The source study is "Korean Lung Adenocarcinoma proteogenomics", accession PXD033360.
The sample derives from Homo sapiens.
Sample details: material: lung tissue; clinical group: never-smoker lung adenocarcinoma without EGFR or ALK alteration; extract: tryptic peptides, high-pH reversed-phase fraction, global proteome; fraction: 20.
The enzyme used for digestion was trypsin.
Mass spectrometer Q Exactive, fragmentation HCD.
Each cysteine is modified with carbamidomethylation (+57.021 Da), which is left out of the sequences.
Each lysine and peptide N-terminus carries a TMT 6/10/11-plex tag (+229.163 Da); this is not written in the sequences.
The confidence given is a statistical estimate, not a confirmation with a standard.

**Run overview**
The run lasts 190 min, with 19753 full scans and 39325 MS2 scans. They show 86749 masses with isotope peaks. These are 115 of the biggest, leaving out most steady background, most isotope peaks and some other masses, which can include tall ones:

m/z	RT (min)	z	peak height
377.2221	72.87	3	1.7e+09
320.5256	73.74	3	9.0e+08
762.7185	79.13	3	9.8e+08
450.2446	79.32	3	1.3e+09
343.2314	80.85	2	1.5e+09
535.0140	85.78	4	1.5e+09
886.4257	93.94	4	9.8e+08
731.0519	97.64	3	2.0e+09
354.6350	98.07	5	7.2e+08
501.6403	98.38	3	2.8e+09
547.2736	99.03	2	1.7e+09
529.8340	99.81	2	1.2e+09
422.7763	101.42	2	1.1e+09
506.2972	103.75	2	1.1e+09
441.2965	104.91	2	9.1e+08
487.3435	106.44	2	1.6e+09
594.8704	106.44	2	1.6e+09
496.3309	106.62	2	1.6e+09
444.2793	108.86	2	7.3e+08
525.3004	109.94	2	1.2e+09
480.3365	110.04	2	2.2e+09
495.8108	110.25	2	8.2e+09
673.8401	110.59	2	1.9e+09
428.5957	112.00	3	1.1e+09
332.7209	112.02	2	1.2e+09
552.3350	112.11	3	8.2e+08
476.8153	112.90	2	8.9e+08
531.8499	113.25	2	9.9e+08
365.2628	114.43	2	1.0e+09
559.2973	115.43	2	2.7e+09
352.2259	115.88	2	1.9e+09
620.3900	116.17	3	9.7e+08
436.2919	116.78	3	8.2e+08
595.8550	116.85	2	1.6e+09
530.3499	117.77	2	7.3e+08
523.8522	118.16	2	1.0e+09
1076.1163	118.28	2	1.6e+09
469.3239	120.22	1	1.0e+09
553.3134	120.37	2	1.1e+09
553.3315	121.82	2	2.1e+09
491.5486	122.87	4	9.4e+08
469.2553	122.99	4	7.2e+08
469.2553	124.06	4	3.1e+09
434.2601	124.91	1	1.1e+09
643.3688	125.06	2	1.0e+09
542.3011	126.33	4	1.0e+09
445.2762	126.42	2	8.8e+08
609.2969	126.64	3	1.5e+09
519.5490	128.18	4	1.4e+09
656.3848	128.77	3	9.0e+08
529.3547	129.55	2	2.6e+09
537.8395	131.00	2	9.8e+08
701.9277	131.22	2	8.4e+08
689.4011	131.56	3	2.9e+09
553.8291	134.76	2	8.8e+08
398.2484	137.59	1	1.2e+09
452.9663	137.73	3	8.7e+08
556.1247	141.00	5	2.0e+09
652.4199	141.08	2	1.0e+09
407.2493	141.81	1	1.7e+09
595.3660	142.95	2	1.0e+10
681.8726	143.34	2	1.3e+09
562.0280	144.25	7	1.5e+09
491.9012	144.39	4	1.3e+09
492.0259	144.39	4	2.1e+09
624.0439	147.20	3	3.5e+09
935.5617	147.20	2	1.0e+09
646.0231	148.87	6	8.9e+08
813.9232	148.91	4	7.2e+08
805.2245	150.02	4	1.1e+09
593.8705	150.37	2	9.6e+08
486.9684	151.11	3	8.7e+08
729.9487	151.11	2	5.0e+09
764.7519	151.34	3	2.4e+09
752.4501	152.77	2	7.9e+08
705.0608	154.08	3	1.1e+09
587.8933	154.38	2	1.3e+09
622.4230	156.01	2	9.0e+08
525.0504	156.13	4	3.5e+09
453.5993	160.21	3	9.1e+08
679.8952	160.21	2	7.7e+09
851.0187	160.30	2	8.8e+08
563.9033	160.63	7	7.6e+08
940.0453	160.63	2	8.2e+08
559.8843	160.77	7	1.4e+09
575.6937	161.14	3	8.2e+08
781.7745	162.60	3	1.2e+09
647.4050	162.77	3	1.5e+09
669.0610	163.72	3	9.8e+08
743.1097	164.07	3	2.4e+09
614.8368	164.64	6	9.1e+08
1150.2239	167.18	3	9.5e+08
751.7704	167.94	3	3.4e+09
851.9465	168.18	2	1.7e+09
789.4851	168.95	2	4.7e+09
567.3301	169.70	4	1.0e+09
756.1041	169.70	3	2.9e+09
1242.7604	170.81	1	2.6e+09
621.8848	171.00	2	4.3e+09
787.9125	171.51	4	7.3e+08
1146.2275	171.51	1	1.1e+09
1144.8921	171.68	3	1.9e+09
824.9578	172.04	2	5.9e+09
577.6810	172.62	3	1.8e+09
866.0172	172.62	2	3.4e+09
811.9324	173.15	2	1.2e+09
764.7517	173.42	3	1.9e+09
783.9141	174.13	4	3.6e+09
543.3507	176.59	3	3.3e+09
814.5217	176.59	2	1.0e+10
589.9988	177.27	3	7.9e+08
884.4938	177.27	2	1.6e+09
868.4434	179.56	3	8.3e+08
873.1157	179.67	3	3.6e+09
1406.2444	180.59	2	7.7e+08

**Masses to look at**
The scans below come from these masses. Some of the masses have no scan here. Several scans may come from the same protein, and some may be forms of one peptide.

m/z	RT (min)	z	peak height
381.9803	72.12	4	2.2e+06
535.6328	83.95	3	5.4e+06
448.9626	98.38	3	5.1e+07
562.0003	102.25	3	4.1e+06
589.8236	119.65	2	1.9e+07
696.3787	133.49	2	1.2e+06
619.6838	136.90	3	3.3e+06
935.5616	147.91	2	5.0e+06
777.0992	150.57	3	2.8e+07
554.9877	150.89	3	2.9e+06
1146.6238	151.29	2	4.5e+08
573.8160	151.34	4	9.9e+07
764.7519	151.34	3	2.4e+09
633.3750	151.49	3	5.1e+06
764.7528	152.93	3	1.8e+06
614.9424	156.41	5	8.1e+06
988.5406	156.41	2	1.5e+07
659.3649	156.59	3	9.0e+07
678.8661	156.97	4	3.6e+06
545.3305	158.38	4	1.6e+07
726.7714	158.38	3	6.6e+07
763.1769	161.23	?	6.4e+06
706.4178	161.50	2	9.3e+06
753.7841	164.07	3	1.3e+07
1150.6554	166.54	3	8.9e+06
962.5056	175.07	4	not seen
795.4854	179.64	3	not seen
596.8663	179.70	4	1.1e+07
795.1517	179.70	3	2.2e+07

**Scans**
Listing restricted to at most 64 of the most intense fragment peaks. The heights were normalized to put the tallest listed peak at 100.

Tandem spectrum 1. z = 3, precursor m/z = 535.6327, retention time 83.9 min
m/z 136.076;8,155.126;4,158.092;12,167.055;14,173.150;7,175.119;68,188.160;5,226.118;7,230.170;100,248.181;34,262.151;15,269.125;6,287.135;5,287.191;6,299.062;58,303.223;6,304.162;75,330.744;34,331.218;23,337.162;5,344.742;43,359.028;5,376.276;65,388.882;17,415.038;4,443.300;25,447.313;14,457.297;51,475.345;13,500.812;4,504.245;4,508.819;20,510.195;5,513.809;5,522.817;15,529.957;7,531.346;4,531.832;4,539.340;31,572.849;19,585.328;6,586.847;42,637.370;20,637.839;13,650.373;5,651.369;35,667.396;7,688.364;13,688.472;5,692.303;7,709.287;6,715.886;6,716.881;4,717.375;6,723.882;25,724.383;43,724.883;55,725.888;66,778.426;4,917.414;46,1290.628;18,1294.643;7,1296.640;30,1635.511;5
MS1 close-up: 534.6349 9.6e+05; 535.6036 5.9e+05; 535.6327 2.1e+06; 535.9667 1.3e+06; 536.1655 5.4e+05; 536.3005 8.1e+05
Peptide: TKPQMQEER
Confidence: 99%
Labelled peaks: y1 at 175.119, y2 at 304.162, y5 at 692.303, y7 at 917.414, y8^2 at 637.839, b1 at 331.218, b2 at 688.472, b2^2 at 344.742, b4^2 at 457.297, b5^2 at 522.817, b6^2 at 586.847, b7^2 at 651.369, b8^2 at 715.886, y1-17 at 158.092, y2-17 at 287.135, b5-18^2 at 513.809, a1 at 303.223, precursor-17^3 at 529.957, cleaved tag at 230.170

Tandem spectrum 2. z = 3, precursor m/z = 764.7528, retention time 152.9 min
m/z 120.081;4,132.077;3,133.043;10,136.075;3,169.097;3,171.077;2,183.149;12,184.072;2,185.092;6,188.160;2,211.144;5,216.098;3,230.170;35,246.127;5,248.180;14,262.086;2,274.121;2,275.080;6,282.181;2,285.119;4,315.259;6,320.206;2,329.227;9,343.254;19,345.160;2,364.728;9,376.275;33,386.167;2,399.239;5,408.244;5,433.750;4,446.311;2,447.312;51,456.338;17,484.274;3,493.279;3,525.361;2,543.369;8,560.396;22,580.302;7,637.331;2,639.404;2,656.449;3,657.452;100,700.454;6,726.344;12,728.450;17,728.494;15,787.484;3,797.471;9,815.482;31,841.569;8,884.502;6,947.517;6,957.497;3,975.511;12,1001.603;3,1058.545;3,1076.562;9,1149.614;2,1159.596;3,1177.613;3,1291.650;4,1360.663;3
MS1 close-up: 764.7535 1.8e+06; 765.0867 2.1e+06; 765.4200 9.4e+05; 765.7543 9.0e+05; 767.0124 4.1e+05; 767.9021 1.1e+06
Peptide: IISNASCTTNCLAPLAK
Confidence: 99%
Labelled peaks: y1 at 376.275, y2 at 447.312, y3 at 560.396, y4 at 657.452, y4^2 at 329.227, y6 at 841.569, y7 at 1001.603, b1 at 343.254, b2 at 456.338, b3 at 543.369, b5 at 728.450, b6 at 815.482, b7 at 975.511, b8 at 1076.562, b9 at 1177.613, b10 at 1291.650, b3-18 at 525.361, b4-18 at 639.404, b6-18 at 797.471, b7-18 at 957.497, b8-18 at 1058.545, b9-18 at 1159.596, a1 at 315.259, a5 at 700.454, a6 at 787.484, a7 at 947.517, a9 at 1149.614, internal-AP at 169.097, internal-PL-28 at 183.149, internal-PL at 211.144, internal-TN at 216.098, internal-CL-28 at 246.127, internal-CT at 262.086, internal-CL at 274.121, internal-NC at 275.080, internal-LAP at 282.181, internal-CLA at 345.160, Imm-C(cam) at 133.043, cleaved tag at 230.170

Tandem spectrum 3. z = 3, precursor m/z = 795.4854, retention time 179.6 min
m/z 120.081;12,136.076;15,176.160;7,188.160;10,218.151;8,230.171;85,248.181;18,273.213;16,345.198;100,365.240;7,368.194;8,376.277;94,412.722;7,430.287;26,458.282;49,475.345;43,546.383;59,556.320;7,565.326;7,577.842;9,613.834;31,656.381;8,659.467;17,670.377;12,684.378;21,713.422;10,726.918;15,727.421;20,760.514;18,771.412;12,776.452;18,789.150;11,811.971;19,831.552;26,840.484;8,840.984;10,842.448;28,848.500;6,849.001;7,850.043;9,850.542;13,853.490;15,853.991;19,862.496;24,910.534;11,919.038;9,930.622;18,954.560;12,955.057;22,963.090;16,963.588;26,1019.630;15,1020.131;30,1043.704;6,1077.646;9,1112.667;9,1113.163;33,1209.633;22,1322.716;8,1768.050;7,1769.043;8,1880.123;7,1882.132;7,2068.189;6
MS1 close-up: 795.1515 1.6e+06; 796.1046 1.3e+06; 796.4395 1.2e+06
Peptide: DLPESALRDLIVATIAVK via the M+2 peak
Confidence: 99%
Labelled peaks: y1 at 376.277, y2 at 475.345, y3 at 546.383, y4 at 659.467, y5 at 760.514, y6 at 831.552, y7 at 930.622, y8 at 1043.704, y14^2 at 850.043, y16^2 at 963.090, y17^2 at 1019.630, b1 at 345.198, b2 at 458.282, b4 at 684.378, b5 at 771.412, b6 at 842.448, b8^2 at 556.320, b9^2 at 613.834, b10^2 at 670.377, b11^2 at 726.918, b12^2 at 776.452, b13^2 at 811.971, b14^2 at 862.496, b15^2 at 919.038, b16^2 at 954.560, b9-17 at 1209.633, b10-17 at 1322.716, b14-18^2 at 853.490, a2 at 430.287, a4 at 656.381, precursor-17^3 at 789.150, cleaved tag at 230.171, b11^2+i at 727.421, y14^2+i at 850.542, b14-18^2+i at 853.991, b16^2+i at 955.057, y16^2+i at 963.588, y17^2+i at 1020.131

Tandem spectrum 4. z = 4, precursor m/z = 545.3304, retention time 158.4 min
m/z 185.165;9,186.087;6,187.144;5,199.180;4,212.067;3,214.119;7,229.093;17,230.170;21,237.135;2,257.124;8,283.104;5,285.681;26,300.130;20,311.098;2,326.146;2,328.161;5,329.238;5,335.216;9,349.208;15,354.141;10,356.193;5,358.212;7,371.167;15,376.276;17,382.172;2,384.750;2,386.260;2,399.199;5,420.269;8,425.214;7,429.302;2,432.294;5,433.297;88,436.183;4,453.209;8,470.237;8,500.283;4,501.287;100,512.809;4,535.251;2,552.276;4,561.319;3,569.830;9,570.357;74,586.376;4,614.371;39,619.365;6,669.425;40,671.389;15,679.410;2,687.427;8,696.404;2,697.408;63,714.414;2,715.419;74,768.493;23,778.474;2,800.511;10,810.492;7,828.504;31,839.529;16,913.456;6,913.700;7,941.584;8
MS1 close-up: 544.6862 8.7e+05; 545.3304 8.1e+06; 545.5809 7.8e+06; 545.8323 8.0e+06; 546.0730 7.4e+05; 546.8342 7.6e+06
Peptide: VGDITILVNNAAVVHGK
Confidence: 99%
Labelled peaks: y1 at 376.276, y2 at 433.297, y3 at 570.357, y3^2 at 285.681, y4 at 669.425, y4^2 at 335.216, y5 at 768.493, y5^2 at 384.750, y6 at 839.529, y6^2 at 420.269, y8^2 at 512.809, y9^2 at 569.830, y10^2 at 619.365, b1 at 329.238, b2 at 386.260, b3 at 501.287, b4 at 614.371, b5 at 715.419, b6 at 828.504, b7 at 941.584, y9-17^2 at 561.319, b5-18 at 697.408, b6-18 at 810.492, a4 at 586.376, a5 at 687.427, a6 at 800.511, internal-NA at 186.087, internal-VN at 214.119, internal-NN at 229.093, internal-VH at 237.135, internal-NAA at 257.124, internal-NNA at 300.130, internal-VNN at 328.161, internal-NAAV at 356.193, internal-NNAA at 371.167, internal-VNNA at 399.199, cleaved tag at 230.170

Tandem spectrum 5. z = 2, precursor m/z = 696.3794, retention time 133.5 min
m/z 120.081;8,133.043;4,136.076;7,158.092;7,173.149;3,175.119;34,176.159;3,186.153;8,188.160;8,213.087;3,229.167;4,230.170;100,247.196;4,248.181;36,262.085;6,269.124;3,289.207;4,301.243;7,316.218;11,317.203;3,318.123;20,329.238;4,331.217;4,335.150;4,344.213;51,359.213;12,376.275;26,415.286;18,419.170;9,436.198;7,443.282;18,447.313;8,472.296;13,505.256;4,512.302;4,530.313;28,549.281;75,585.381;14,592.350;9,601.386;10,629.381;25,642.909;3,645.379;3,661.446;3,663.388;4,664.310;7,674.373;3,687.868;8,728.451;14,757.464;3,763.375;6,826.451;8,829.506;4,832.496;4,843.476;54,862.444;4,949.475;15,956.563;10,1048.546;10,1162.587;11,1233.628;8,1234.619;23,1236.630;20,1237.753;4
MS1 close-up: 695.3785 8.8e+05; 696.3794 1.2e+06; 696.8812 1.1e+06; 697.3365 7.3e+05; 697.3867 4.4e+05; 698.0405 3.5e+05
Peptide: NVSVVDLTCR
Confidence: 99%
Labelled peaks: y1 at 175.119, y2 at 335.150, y3 at 436.198, y4 at 549.281, y5 at 664.310, y6 at 763.375, y7 at 862.444, y8 at 949.475, y9 at 1048.546, b1 at 344.213, b2 at 443.282, b3 at 530.313, b4 at 629.381, b5 at 728.451, b6 at 843.476, b7 at 956.563, y1-17 at 158.092, y2-17 at 318.123, y3-17 at 419.170, b3-18 at 512.302, b6-17 at 826.451, a1 at 316.218, a2 at 415.286, a4 at 601.386, precursor-17^2 at 687.868, internal-TC at 262.085, Imm-C(cam) at 133.043, cleaved tag at 230.170

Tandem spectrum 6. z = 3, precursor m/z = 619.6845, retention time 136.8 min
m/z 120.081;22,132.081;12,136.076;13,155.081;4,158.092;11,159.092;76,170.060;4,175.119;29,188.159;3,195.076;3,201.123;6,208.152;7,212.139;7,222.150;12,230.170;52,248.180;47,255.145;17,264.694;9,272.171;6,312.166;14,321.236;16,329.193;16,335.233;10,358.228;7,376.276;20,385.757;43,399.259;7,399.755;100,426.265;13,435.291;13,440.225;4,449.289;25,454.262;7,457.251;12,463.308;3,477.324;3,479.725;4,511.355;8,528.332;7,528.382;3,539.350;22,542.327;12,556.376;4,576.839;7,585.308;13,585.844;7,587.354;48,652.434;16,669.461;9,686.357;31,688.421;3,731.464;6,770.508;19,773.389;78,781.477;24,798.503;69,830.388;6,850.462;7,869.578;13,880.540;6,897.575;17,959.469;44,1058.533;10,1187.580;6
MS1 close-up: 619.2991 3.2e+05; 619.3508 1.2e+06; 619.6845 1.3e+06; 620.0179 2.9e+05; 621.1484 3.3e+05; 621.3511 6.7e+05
Peptide: RGILEVWSTQQGPR via the M+1 peak
Confidence: 99%
Labelled peaks: y1 at 175.119, y2 at 272.171, y3 at 329.193, y4 at 457.251, y5 at 585.308, y6 at 686.357, y7 at 773.389, y8 at 959.469, y9 at 1058.533, y10 at 1187.580, b2^2 at 222.150, b3 at 556.376, b4 at 669.461, b4^2 at 335.233, b5 at 798.503, b5^2 at 399.755, b6 at 897.575, b6^2 at 449.289, b7^2 at 542.327, b8^2 at 585.844, y1-17 at 158.092, y2-17 at 255.145, y3-17 at 312.166, y4-17 at 440.225, b2-17 at 426.265, b3-17 at 539.350, b4-17 at 652.434, b5-17 at 781.477, b6-17 at 880.540, b8-18^2 at 576.839, a3 at 528.382, a5 at 770.508, a6 at 869.578, internal-GP at 155.081, Imm-W at 159.092, cleaved tag at 230.170

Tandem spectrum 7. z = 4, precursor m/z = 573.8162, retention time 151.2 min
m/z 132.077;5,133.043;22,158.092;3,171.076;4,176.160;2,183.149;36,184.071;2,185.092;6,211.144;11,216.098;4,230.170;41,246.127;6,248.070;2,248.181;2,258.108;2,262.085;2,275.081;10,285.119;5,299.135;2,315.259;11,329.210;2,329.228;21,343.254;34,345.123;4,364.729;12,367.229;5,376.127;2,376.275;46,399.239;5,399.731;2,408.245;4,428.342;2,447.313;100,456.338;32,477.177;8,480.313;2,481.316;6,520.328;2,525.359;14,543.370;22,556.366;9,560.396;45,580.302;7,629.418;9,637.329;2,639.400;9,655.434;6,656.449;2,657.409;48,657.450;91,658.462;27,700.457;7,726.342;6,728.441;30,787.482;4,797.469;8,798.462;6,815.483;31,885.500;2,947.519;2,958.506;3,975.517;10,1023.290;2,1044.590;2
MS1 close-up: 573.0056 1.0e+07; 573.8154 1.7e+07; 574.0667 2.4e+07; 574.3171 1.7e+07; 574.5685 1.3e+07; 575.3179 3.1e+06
Same neutral mass as scan 2, at another charge, but 2 min earlier. Recurring here: scan 2's b3, b6, b7, y1, y2, y3, y4 and y4^2.
Peptide: IISNASCTTNCLAPLAK
Confidence: 99%
Labelled peaks: y1 at 376.275, y2 at 447.313, y3 at 560.396, y4 at 657.450, y4^2 at 329.228, b1 at 343.254, b2 at 456.338, b3 at 543.370, b4 at 657.409, b6 at 815.483, b7 at 975.517, b3-18 at 525.359, b4-18 at 639.400, b6-18 at 797.469, b6-17 at 798.462, a1 at 315.259, a2 at 428.342, a4 at 629.418, a6 at 787.482, a7 at 947.519, internal-PL-28 at 183.149, internal-PL at 211.144, internal-TN at 216.098, internal-SC at 248.070, internal-CT at 262.085, internal-NC at 275.081, internal-TNC at 376.127, internal-CTTN at 477.177, Imm-C(cam) at 133.043, cleaved tag at 230.170

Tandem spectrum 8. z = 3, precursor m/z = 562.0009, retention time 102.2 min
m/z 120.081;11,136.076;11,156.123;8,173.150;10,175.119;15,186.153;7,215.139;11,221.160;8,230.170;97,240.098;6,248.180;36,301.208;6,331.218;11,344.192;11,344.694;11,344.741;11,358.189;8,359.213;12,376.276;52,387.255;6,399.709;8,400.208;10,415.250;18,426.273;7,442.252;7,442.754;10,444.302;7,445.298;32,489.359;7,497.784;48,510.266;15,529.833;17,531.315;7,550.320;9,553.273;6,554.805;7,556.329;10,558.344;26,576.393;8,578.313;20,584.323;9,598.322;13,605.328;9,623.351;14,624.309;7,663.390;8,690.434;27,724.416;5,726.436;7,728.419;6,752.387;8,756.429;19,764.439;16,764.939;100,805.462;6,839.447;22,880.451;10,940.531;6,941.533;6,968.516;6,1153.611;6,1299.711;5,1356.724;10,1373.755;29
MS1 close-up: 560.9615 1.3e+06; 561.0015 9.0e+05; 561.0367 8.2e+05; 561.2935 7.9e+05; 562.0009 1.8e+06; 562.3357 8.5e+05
Peptide: EKYDNSLK
Confidence: 99%
Labelled peaks: y1 at 376.276, y2 at 489.359, y3 at 576.393, y4 at 690.434, y5 at 805.462, y6 at 968.516, y7^2 at 663.390, b1 at 359.213, b4^2 at 497.784, b5^2 at 554.805, b6^2 at 598.322, a1 at 331.218, precursor-17^3 at 556.329, Imm-Y at 136.076, cleaved tag at 230.170

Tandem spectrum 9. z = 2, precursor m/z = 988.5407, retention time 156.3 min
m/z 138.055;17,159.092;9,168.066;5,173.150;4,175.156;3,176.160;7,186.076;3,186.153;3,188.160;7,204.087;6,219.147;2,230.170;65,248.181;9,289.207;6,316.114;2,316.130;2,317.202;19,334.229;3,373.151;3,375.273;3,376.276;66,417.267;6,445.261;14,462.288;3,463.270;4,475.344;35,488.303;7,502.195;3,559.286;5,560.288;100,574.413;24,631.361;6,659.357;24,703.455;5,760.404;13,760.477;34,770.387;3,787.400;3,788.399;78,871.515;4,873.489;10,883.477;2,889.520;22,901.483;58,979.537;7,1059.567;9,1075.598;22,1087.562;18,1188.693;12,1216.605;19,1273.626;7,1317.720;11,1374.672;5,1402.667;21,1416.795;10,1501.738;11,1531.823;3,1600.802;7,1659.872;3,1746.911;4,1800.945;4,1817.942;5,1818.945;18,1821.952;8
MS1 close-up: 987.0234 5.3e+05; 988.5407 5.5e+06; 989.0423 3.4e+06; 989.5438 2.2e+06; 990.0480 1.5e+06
Peptide: SQDVELWEGEVVK
Confidence: 99%
Labelled peaks: y1 at 376.276, y2 at 475.344, y3 at 574.413, y4 at 703.455, y5 at 760.477, y6 at 889.520, y7 at 1075.598, y8 at 1188.693, y9 at 1317.720, y10 at 1416.795, y11 at 1531.823, y12 at 1659.872, b1 at 317.202, b2 at 445.261, b3 at 560.288, b4 at 659.357, b5 at 788.399, b6 at 901.483, b7 at 1087.562, b8 at 1216.605, b9 at 1273.626, b10 at 1402.667, b11 at 1501.738, b12 at 1600.802, y6-18 at 871.515, b5-18 at 770.387, b6-18 at 883.477, a1 at 289.207, a2 at 417.267, a4 at 631.361, a5 at 760.404, a6 at 873.489, a7 at 1059.567, a10 at 1374.672, precursor-18^2 at 979.537, internal-EGE at 316.114, internal-WE at 316.130, internal-WEG at 373.151, internal-WEGE at 502.195, Imm-W at 159.092, cleaved tag at 230.170

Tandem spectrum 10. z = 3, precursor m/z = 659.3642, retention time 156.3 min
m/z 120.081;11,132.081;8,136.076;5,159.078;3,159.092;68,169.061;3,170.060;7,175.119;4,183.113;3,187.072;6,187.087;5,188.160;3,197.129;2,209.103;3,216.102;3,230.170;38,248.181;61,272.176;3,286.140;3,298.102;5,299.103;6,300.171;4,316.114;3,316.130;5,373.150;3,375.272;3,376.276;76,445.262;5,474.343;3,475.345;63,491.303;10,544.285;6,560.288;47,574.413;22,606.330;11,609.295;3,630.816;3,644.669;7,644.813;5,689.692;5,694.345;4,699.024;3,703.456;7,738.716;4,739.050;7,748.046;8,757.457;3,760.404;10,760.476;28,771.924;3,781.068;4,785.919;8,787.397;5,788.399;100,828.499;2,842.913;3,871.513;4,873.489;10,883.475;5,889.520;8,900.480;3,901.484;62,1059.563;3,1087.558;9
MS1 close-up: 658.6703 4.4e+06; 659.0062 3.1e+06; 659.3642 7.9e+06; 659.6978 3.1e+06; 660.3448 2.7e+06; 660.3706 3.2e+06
The same neutral mass as scan 9, in a different charge state and at about the same time. Recurring here: that scan's b6, b7, y1, y2, y3, y4, y5 and y6.
Peptide: SQDVELWEGEVVK
Confidence: 99%
Labelled peaks: y1 at 376.276, y2 at 475.345, y3 at 574.413, y4 at 703.456, y5 at 760.476, y6 at 889.520, b2 at 445.262, b3 at 560.288, b5 at 788.399, b6 at 901.484, b7 at 1087.558, y6-18 at 871.513, b6-18 at 883.475, a5 at 760.404, a6 at 873.489, a7 at 1059.563, internal-EG-28 at 159.078, internal-EG-18 at 169.061, internal-EG at 187.072, internal-LW-28 at 272.176, internal-GEV at 286.140, internal-EGE-18 at 298.102, internal-LW at 300.171, internal-EGE at 316.114, internal-WE at 316.130, internal-WEG at 373.150, Imm-W at 159.092, cleaved tag at 230.170

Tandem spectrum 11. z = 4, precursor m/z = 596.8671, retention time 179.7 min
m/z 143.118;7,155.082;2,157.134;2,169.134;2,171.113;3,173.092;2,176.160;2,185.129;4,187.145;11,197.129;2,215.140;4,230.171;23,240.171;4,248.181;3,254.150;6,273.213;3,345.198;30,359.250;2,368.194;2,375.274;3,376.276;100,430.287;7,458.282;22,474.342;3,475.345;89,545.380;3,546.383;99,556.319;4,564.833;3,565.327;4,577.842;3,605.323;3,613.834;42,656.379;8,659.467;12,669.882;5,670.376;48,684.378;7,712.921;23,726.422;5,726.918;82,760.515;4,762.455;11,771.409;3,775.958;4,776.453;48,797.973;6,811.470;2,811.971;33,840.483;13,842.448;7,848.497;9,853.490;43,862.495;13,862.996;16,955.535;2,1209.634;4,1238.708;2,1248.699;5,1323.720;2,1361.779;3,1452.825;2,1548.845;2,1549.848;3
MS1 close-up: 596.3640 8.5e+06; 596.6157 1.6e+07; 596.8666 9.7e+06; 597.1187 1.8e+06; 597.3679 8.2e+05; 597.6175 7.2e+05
Peptide: DLPESALRDLIVATIAVK via the M+2 peak
Confidence: 99%
Labelled peaks: y1 at 376.276, y2 at 475.345, y3 at 546.383, y4 at 659.467, y5 at 760.515, b1 at 345.198, b2 at 458.282, b4 at 684.378, b5 at 771.409, b6 at 842.448, b7 at 955.535, b8^2 at 556.319, b9^2 at 613.834, b10^2 at 670.376, b11 at 1452.825, b11^2 at 726.918, b12^2 at 776.453, b13^2 at 811.971, b14^2 at 862.495, y1-17 at 359.250, b9-17 at 1209.634, b9-17^2 at 605.323, b14-18^2 at 853.490, a2 at 430.287, a4 at 656.379, internal-VA-28 at 143.118, internal-AT-18 at 155.082, internal-AL-28 at 157.134, internal-VA at 171.113, internal-AT at 173.092, internal-AL at 185.129, internal-TI-28 at 187.145, internal-TI-18 at 197.129, internal-TI at 215.140, cleaved tag at 230.171, b14^2+i at 862.996

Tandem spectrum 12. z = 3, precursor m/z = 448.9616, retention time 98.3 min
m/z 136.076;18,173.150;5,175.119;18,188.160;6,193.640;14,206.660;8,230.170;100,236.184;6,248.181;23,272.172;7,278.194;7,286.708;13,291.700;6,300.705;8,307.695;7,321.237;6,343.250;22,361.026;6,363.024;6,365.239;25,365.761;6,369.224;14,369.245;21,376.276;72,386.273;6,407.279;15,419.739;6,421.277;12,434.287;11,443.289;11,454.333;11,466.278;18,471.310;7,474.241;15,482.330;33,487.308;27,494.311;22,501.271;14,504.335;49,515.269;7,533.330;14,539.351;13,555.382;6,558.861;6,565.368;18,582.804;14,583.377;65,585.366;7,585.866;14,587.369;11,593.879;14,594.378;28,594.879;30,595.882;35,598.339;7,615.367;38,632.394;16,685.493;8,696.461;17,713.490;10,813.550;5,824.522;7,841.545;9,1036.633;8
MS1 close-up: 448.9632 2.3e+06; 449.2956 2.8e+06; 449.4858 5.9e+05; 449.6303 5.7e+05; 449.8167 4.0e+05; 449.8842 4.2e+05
Peptide: RLTLQQK
Confidence: 99%
Labelled peaks: y1 at 376.276, y2 at 504.335, y3 at 632.394, b1 at 386.273, b1^2 at 193.640, b3^2 at 300.705, b4 at 713.490, b5 at 841.545, b5^2 at 421.277, y2-17 at 487.308, y3-17 at 615.367, b2-17 at 482.330, b3-17 at 583.377, b3-18^2 at 291.700, b4-17 at 696.461, b5-17 at 824.522, a4 at 685.493, a5 at 813.550, precursor-17^3 at 443.289, cleaved tag at 230.170

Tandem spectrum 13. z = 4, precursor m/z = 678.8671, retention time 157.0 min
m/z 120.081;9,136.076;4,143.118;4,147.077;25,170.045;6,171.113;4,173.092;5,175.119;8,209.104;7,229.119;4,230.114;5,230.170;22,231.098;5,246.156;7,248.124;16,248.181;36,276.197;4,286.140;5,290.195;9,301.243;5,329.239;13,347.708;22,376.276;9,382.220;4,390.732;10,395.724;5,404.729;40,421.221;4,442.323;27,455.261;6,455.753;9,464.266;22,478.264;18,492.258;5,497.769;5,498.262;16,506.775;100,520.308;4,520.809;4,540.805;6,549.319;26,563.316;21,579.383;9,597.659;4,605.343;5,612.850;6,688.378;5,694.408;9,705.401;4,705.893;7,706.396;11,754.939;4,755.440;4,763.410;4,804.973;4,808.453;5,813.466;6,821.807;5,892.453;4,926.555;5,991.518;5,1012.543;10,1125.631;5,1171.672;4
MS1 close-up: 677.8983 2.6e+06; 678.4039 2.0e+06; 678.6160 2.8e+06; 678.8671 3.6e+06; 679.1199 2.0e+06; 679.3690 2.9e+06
Peptide: VIHDNFGIVEGLM[+15.9949]TTVHAITATQ
Confidence: 90%
Labelled peaks: y1 at 147.077, y2 at 248.124, b1 at 329.239, b2 at 442.323, b3 at 579.383, b3^2 at 290.195, b4 at 694.408, b4^2 at 347.708, b5 at 808.453, b5^2 at 404.729, b6^2 at 478.264, b7 at 1012.543, b7^2 at 506.775, b8 at 1125.631, b8^2 at 563.316, b9^2 at 612.850, y2-18 at 230.114, y2-17 at 231.098, b5-18^2 at 395.724, b7-18^2 at 497.769, b7-17^2 at 498.262, a1 at 301.243, internal-GI-28 at 143.118, internal-GI at 171.113, internal-TA at 173.092, internal-HA at 209.104, internal-VE at 229.119, internal-VEG at 286.140, Imm-F at 120.081, cleaved tag at 230.170

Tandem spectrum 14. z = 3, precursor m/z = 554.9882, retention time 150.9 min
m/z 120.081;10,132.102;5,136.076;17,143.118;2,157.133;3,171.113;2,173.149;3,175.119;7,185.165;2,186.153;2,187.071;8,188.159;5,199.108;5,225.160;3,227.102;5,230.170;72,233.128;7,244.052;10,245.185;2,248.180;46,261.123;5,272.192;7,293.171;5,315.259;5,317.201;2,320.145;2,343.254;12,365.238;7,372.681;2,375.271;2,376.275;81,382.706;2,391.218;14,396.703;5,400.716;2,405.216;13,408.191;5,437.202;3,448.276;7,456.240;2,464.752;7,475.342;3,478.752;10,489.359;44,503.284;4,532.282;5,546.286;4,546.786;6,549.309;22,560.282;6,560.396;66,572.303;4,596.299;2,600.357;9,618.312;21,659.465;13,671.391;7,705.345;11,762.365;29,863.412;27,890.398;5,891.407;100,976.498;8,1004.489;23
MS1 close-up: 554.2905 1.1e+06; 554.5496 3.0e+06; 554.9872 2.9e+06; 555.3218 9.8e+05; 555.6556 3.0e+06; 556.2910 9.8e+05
Peptide: LCDSGELVAIK
Confidence: 99%
Labelled peaks: y1 at 376.275, y2 at 489.359, y2^2 at 245.185, y3 at 560.396, y4 at 659.465, b1 at 343.254, b2 at 503.284, b3 at 618.312, b4 at 705.345, b5 at 762.365, b6 at 891.407, b7 at 1004.489, y3-17^2 at 272.192, a1 at 315.259, a6 at 863.412, a7 at 976.498, precursor-17^3 at 549.309, internal-VA-28 at 143.118, internal-VA at 171.113, internal-GE at 187.071, cleaved tag at 230.170

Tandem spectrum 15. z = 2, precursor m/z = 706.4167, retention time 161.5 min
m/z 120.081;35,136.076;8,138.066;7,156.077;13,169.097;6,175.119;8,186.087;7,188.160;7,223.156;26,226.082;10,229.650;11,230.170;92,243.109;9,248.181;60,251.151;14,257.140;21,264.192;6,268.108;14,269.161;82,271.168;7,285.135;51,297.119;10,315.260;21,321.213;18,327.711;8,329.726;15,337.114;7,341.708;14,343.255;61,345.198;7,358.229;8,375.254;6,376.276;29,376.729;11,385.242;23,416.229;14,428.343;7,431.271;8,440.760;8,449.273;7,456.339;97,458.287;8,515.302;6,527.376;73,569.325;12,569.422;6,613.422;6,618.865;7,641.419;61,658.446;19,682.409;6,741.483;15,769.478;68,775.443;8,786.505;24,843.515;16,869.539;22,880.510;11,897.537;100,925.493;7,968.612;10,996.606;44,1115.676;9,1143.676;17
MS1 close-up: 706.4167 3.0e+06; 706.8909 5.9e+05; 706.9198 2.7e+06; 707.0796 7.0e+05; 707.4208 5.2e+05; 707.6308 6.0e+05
Peptide: LLANQQVFHI
Confidence: 99%
Labelled peaks: y2 at 269.161, y3 at 416.229, y4 at 515.302, b1 at 343.255, b2 at 456.339, b3 at 527.376, b4 at 641.419, b5 at 769.478, b6 at 897.537, b7 at 996.606, b8 at 1143.676, y2-18 at 251.151, b6-17 at 880.510, a1 at 315.260, a2 at 428.343, a4 at 613.422, a5 at 741.483, a6 at 869.539, a7 at 968.612, a8 at 1115.676, internal-AN at 186.087, internal-NQ at 243.109, internal-FH-28 at 257.140, internal-FH at 285.135, Imm-F at 120.081, cleaved tag at 230.170

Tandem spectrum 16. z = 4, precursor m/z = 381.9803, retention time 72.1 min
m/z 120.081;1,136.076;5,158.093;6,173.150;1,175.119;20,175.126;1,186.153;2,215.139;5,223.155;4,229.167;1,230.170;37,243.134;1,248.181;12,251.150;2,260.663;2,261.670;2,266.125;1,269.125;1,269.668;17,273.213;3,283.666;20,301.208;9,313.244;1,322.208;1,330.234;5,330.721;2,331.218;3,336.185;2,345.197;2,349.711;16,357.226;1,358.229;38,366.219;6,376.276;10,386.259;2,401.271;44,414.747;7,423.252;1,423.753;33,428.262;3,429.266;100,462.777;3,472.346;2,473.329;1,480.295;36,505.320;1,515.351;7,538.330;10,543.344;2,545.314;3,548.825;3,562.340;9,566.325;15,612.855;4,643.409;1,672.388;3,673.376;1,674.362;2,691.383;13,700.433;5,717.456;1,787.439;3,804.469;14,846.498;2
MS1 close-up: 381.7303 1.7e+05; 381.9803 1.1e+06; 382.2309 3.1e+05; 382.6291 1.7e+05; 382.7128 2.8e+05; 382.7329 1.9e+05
Peptide: AGAHLQ[+0.9840]GGAKR
Confidence: 99%
Labelled peaks: y1 at 175.119, y4^2 at 330.721, y5 at 717.456, y6 at 846.498, y6^2 at 423.753, y7^2 at 480.295, y8^2 at 548.825, y8^3 at 366.219, y10^2 at 612.855, b1 at 301.208, b2 at 358.229, b3 at 429.266, b4 at 566.325, b4^2 at 283.666, y1-17 at 158.093, y2-17 at 515.351, y4-17 at 643.409, y4-17^2 at 322.208, y5-17 at 700.433, a1 at 273.213, a2 at 330.234, a3 at 401.271, a4 at 538.330, internal-LQ[+0.9840]-28 at 215.139, internal-HL-28 at 223.155, internal-LQ[+0.9840] at 243.134, internal-HL at 251.150, internal-GAH at 266.125, internal-GGAK at 543.344, cleaved tag at 230.170

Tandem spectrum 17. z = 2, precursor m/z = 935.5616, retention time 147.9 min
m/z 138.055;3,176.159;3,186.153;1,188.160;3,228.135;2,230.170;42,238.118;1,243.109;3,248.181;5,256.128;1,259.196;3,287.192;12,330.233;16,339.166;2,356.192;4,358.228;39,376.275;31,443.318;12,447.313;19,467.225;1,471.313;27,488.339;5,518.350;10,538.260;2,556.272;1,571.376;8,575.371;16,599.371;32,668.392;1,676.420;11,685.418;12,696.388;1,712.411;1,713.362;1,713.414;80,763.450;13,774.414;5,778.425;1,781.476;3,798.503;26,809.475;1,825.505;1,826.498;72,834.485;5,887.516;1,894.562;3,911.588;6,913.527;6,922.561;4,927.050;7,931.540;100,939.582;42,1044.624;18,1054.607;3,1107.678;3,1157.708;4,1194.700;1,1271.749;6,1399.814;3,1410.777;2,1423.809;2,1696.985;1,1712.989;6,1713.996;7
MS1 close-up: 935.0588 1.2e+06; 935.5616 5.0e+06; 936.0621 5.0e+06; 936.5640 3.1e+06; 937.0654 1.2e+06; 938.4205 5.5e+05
Peptide: GALQNIIPASTGAAK
Confidence: 99%
Labelled peaks: y1 at 376.275, y2 at 447.313, y3 at 518.350, y4 at 575.371, y5 at 676.420, y6 at 763.450, y7 at 834.485, y8 at 931.540, y9 at 1044.624, y10 at 1157.708, y11 at 1271.749, y12 at 1399.814, b1 at 287.192, b2 at 358.228, b3 at 471.313, b4 at 599.371, b5 at 713.414, b6 at 826.498, b7 at 939.582, b9 at 1107.678, b10 at 1194.700, b13 at 1423.809, y8-18 at 913.527, b5-17 at 696.388, b6-17 at 809.475, b7-17 at 922.561, a1 at 259.196, a2 at 330.233, a3 at 443.318, a4 at 571.376, a5 at 685.418, a6 at 798.503, a7 at 911.588, precursor-17^2 at 927.050, internal-NI at 228.135, internal-PAS-18 at 238.118, internal-QN at 243.109, internal-PAS at 256.128, internal-LQN at 356.192, cleaved tag at 230.170

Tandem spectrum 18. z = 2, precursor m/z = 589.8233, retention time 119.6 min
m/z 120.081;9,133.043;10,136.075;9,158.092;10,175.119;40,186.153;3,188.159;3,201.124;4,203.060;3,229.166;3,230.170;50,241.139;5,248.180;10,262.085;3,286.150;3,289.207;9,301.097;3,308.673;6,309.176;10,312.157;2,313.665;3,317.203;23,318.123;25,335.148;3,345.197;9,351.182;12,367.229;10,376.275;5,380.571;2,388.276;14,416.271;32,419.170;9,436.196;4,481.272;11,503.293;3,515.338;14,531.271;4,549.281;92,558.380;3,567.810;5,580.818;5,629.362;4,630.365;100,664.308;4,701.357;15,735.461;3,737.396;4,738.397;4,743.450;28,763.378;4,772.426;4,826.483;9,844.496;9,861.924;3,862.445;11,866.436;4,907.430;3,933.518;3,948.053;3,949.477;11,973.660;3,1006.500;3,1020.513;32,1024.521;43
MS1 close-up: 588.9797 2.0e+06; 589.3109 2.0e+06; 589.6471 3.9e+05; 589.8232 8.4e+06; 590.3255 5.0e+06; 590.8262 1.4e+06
Relative to scan 5, the neutral mass is about 213.11 Da lighter. The peaks in common include that scan's y1, y2, y3, y4, y5, y6 and y7. Shifted by that mass: that scan's b3 to 317.203 (b1 here), b4 to 416.271 (b2 here), b5 to 515.338 (b3 here), b6 to 630.365 (b4 here), b7 to 743.450 (b5 here).
Peptide: SVVDLTCR
Confidence: 99%
Labelled peaks: y1 at 175.119, y2 at 335.148, y3 at 436.196, y4 at 549.281, y5 at 664.308, y6 at 763.378, y7 at 862.445, b1 at 317.203, b2 at 416.271, b3 at 515.338, b4 at 630.365, b5 at 743.450, b6 at 844.496, y1-17 at 158.092, y2-17 at 318.123, y3-17 at 419.170, y4-18 at 531.271, b6-18 at 826.483, a1 at 289.207, a2 at 388.276, precursor-18^2 at 580.818, internal-TC at 262.085, Imm-C(cam) at 133.043, cleaved tag at 230.170

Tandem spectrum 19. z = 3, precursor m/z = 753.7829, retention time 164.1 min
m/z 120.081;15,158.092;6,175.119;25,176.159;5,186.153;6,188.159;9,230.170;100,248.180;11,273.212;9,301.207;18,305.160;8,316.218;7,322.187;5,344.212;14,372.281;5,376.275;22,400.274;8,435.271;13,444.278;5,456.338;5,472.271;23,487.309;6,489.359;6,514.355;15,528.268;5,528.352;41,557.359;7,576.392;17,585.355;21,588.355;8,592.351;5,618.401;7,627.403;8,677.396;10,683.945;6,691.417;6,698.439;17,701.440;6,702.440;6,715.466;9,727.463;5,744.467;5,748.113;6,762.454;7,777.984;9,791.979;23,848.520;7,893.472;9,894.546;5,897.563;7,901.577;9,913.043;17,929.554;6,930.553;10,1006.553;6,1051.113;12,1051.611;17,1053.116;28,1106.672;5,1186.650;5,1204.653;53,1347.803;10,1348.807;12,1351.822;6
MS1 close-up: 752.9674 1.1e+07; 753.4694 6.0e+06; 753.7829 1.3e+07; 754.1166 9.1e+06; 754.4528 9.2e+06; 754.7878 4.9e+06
Peptide: NQLLKPTLSEIELFR
Confidence: 99%
Labelled peaks: y1 at 175.119, y2 at 322.187, y3 at 435.271, y5 at 677.396, y7 at 893.472, y8 at 1006.553, y10 at 1204.653, y13^2 at 894.546, b1 at 344.212, b2 at 472.271, b3 at 585.355, b4 at 698.439, b5^2 at 528.352, b7^2 at 627.403, b8^2 at 683.945, b9^2 at 727.463, b10^2 at 791.979, b11^2 at 848.520, b12^2 at 913.043, y1-17 at 158.092, y2-17 at 305.160, y10-18 at 1186.650, b7-18^2 at 618.401, a1 at 316.218, a2 at 444.278, a3 at 557.359, precursor-17^3 at 748.113, internal-PTLSE at 528.268, Imm-F at 120.081, cleaved tag at 230.170

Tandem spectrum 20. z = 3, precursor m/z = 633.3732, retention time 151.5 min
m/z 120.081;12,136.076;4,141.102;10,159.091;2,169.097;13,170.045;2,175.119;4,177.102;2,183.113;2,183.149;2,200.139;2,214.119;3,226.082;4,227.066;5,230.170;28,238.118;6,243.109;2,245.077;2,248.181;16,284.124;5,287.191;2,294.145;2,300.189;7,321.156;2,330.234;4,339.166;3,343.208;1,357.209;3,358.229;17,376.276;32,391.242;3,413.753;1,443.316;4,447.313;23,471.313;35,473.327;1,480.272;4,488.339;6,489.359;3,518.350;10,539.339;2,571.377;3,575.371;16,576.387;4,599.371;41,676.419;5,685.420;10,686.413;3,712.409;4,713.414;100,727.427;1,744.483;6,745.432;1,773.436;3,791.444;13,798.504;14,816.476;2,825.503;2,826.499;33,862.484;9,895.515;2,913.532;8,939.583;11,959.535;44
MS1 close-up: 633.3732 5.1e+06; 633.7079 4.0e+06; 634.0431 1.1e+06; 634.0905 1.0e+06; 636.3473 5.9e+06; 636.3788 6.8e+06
Compared with scan 17, this peptide measures about 27.99 Da heavier. Shared peaks include that scan's b5, b6, b7, y1, y2, y3, y4 and y5. Shifted by that mass: scan 17's y6 to 791.444, y7 to 862.484, y8 to 959.535.
Peptide: GALQNIIPAS[+27.9949]TGAAK
Confidence: 85%
Other possibilities: something unlisted (15%)
Labelled peaks: y1 at 376.276, y2 at 447.313, y3 at 518.350, y4 at 575.371, y5 at 676.419, y6 at 791.444, y7 at 862.484, y8 at 959.535, y8^2 at 480.272, b1 at 287.191, b2 at 358.229, b3 at 471.313, b4 at 599.371, b5 at 713.414, b6 at 826.499, b7 at 939.583, y6-18 at 773.436, a2 at 330.234, a3 at 443.316, a4 at 571.377, a5 at 685.420, a6 at 798.504, internal-PA-28 at 141.102, internal-PA at 169.097, internal-QN at 243.109, internal-PAS[+27.9949] at 284.124, cleaved tag at 230.170

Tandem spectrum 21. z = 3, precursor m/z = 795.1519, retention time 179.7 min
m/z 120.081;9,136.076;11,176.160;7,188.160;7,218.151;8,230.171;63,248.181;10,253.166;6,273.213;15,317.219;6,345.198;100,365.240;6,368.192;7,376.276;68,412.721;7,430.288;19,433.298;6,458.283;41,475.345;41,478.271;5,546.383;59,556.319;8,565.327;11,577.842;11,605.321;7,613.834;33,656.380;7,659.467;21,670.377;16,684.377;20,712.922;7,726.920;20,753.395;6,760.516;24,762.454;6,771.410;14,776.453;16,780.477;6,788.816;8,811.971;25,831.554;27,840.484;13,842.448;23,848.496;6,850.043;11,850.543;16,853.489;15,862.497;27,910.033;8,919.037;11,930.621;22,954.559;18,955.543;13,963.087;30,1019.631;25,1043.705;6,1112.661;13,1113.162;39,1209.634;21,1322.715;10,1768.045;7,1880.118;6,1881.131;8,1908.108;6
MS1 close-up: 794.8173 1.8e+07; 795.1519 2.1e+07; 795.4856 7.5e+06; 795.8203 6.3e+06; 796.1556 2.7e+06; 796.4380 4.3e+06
Peptide: DLPESALRDLIVATIAVK via the M+1 peak
Confidence: 99%
Labelled peaks: y1 at 376.276, y2 at 475.345, y3 at 546.383, y4 at 659.467, y5 at 760.516, y6 at 831.554, y7 at 930.621, y8 at 1043.705, y14^2 at 850.043, y16^2 at 963.087, y17^2 at 1019.631, b1 at 345.198, b2 at 458.283, b4 at 684.377, b5 at 771.410, b6 at 842.448, b8^2 at 556.319, b9^2 at 613.834, b10^2 at 670.377, b11^2 at 726.920, b12^2 at 776.453, b13^2 at 811.971, b14^2 at 862.497, b15^2 at 919.037, b16 at 1908.108, b16^2 at 954.559, b5-18 at 753.395, b9-17 at 1209.634, b9-17^2 at 605.321, b10-17 at 1322.715, b14-18^2 at 853.489, b15-18^2 at 910.033, a2 at 430.288, a4 at 656.380, a16 at 1880.118, precursor-18^3 at 788.816, cleaved tag at 230.171, y14^2+i at 850.543, a16+i at 1881.131

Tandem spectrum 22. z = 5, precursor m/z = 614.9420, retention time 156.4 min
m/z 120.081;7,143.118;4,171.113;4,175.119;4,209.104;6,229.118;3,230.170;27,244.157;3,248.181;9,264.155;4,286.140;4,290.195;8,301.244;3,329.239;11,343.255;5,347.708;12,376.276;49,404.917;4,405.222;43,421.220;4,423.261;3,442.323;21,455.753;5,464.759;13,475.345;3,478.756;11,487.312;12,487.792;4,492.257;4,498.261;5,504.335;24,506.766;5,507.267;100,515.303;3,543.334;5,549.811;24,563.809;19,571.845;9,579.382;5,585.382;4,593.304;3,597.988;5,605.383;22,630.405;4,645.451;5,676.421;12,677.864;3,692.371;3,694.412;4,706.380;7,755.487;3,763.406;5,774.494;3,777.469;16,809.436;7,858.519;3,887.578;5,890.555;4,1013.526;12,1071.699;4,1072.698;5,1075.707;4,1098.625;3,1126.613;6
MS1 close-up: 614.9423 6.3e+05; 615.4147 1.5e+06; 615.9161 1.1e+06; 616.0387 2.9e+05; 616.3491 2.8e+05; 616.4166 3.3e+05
Relative to scan 13, this peptide measures about 358.23 Da heavier. Recurring here: that scan's b1, b2, b3, b3^2, b4 and b4^2.
Peptide: VIHDN[+0.9840]FGIVEGLM[+15.9949]TTVHAITATQK
Confidence: 90%
Labelled peaks: y1 at 376.276, y2 at 504.335, y3 at 605.383, y4 at 676.421, y5 at 777.469, y6 at 890.555, b1 at 329.239, b2 at 442.323, b3 at 579.382, b3^2 at 290.195, b4 at 694.412, b4^2 at 347.708, b5 at 809.436, b5^2 at 405.222, b6^2 at 478.756, b7 at 1013.526, b7^2 at 507.267, b8 at 1126.613, b8^2 at 563.809, b10^2 at 677.864, b11^2 at 706.380, y2-17 at 487.312, y2-17^2 at 244.157, b7-18^2 at 498.261, a1 at 301.244, internal-GI-28 at 143.118, internal-GI at 171.113, internal-HA at 209.104, internal-VE at 229.118, internal-VEG at 286.140, Imm-F at 120.081, cleaved tag at 230.170

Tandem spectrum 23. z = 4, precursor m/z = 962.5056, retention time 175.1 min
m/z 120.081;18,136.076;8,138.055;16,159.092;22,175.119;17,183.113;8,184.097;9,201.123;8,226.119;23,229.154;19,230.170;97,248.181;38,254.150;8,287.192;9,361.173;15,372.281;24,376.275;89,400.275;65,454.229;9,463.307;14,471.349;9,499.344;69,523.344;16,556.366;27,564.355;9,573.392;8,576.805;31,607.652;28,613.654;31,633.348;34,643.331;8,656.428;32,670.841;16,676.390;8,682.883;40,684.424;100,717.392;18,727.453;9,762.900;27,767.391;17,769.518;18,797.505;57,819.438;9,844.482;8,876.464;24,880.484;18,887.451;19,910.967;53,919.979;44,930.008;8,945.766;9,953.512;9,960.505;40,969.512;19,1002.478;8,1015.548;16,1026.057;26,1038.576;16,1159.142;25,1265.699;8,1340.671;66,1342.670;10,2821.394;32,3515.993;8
Peptide: MLELQNGHIVCLNSVLALSAIPGAIDYCTSK via the M+1 peak
Confidence: 90%
Labelled peaks: y1 at 376.275, y2 at 463.307, y3 at 564.355, y5 at 887.451, y6 at 1002.478, y10 at 1340.671, y10^2 at 670.841, b5 at 844.482, b7 at 1015.548, b8^2 at 576.805, b9 at 1265.699, b9^2 at 633.348, b10^2 at 682.883, b11^2 at 762.900, b12^2 at 819.438, b13^2 at 876.464, b14^2 at 919.979, b15^2 at 969.512, b16^2 at 1026.057, b14-18^2 at 910.967, b15-18^2 at 960.505, internal-PGA at 226.119, internal-PGAID at 454.229, Imm-Y at 136.076, cleaved tag at 230.170

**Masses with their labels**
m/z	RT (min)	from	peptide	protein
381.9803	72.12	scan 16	AGAHLQ[+0.9840]GGAKR	GAPDH
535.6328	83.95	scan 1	TKPQMQEER	SNRNP200
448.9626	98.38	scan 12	RLTLQQK	SNRNP200 (or a close relative)
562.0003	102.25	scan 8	EKYDNSLK	GAPDH
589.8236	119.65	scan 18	SVVDLTCR	GAPDH (or a close relative)
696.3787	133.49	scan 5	NVSVVDLTCR	GAPDH
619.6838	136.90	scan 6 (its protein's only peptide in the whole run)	RGILEVWSTQQGPR via the M+1 peak	RAB3GAP2 (rests on one peptide)
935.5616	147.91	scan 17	GALQNIIPASTGAAK	GAPDH
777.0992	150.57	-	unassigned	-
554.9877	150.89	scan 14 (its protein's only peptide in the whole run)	LCDSGELVAIK	GSK3B (rests on one peptide)
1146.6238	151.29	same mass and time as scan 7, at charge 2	IISNASCTTNCLAPLAK	GAPDH
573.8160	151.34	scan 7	IISNASCTTNCLAPLAK	GAPDH
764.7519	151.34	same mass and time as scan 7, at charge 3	IISNASCTTNCLAPLAK	GAPDH
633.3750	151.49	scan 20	GALQNIIPAS[+27.9949]TGAAK	GAPDH
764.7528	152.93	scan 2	IISNASCTTNCLAPLAK	GAPDH
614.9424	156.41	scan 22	VIHDN[+0.9840]FGIVEGLM[+15.9949]TTVHAITATQK	GAPDH
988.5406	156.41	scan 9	SQDVELWEGEVVK	LIMA1
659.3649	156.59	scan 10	SQDVELWEGEVVK	LIMA1
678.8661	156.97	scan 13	VIHDNFGIVEGLM[+15.9949]TTVHAITATQ	GAPDH
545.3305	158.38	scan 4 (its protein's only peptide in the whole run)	VGDITILVNNAAVVHGK	DHRS3 (rests on one peptide)
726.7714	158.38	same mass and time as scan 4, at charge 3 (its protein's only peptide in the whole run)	VGDITILVNNAAVVHGK	DHRS3 (rests on one peptide)
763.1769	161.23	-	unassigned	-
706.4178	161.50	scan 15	LLANQQVFHI	LIMA1
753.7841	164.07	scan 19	NQLLKPTLSEIELFR	SNRNP200
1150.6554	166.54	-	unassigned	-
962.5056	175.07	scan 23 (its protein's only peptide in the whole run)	MLELQNGHIVCLNSVLALSAIPGAIDYCTSK via the M+1 peak	DHRS3 (rests on one peptide)
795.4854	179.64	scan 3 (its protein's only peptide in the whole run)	DLPESALRDLIVATIAVK via the M+2 peak	ATIC (rests on one peptide)
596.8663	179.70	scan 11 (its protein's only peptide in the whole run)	DLPESALRDLIVATIAVK via the M+2 peak	ATIC (rests on one peptide)
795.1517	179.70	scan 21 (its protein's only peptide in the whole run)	DLPESALRDLIVATIAVK via the M+1 peak	ATIC (rests on one peptide)

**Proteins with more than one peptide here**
- Scans 1, 12 and 19: 3 peptides of U5 small nuclear ribonucleoprotein 200 kDa helicase (SNRNP200, O75643). These scans cover residues 59-67, 1002-1016 and 2081-2087 of its 2136 residues. 1 of the peptides could also come from a close relative.
- Scans 2, 5, 7, 8, 13, 16, 17, 18, 20 and 22: 8 peptides of Glyceraldehyde-3-phosphate dehydrogenase (GAPDH, P04406). These scans cover residues 108-118, 138-186, 201-215 and 239-248 of its 335 residues. 1 of the peptides could also come from a close relative.
- Scans 4 and 23: 2 peptides of Short-chain dehydrogenase/reductase 3 (DHRS3, O75911). These scans cover residues 114-130 and 162-192 of its 302 residues.
- Scans 9, 10 and 15: 2 peptides of LIM domain and actin-binding protein 1 (LIMA1, Q9UHB6). These scans cover residues 403-412 and 726-738 of its 759 residues.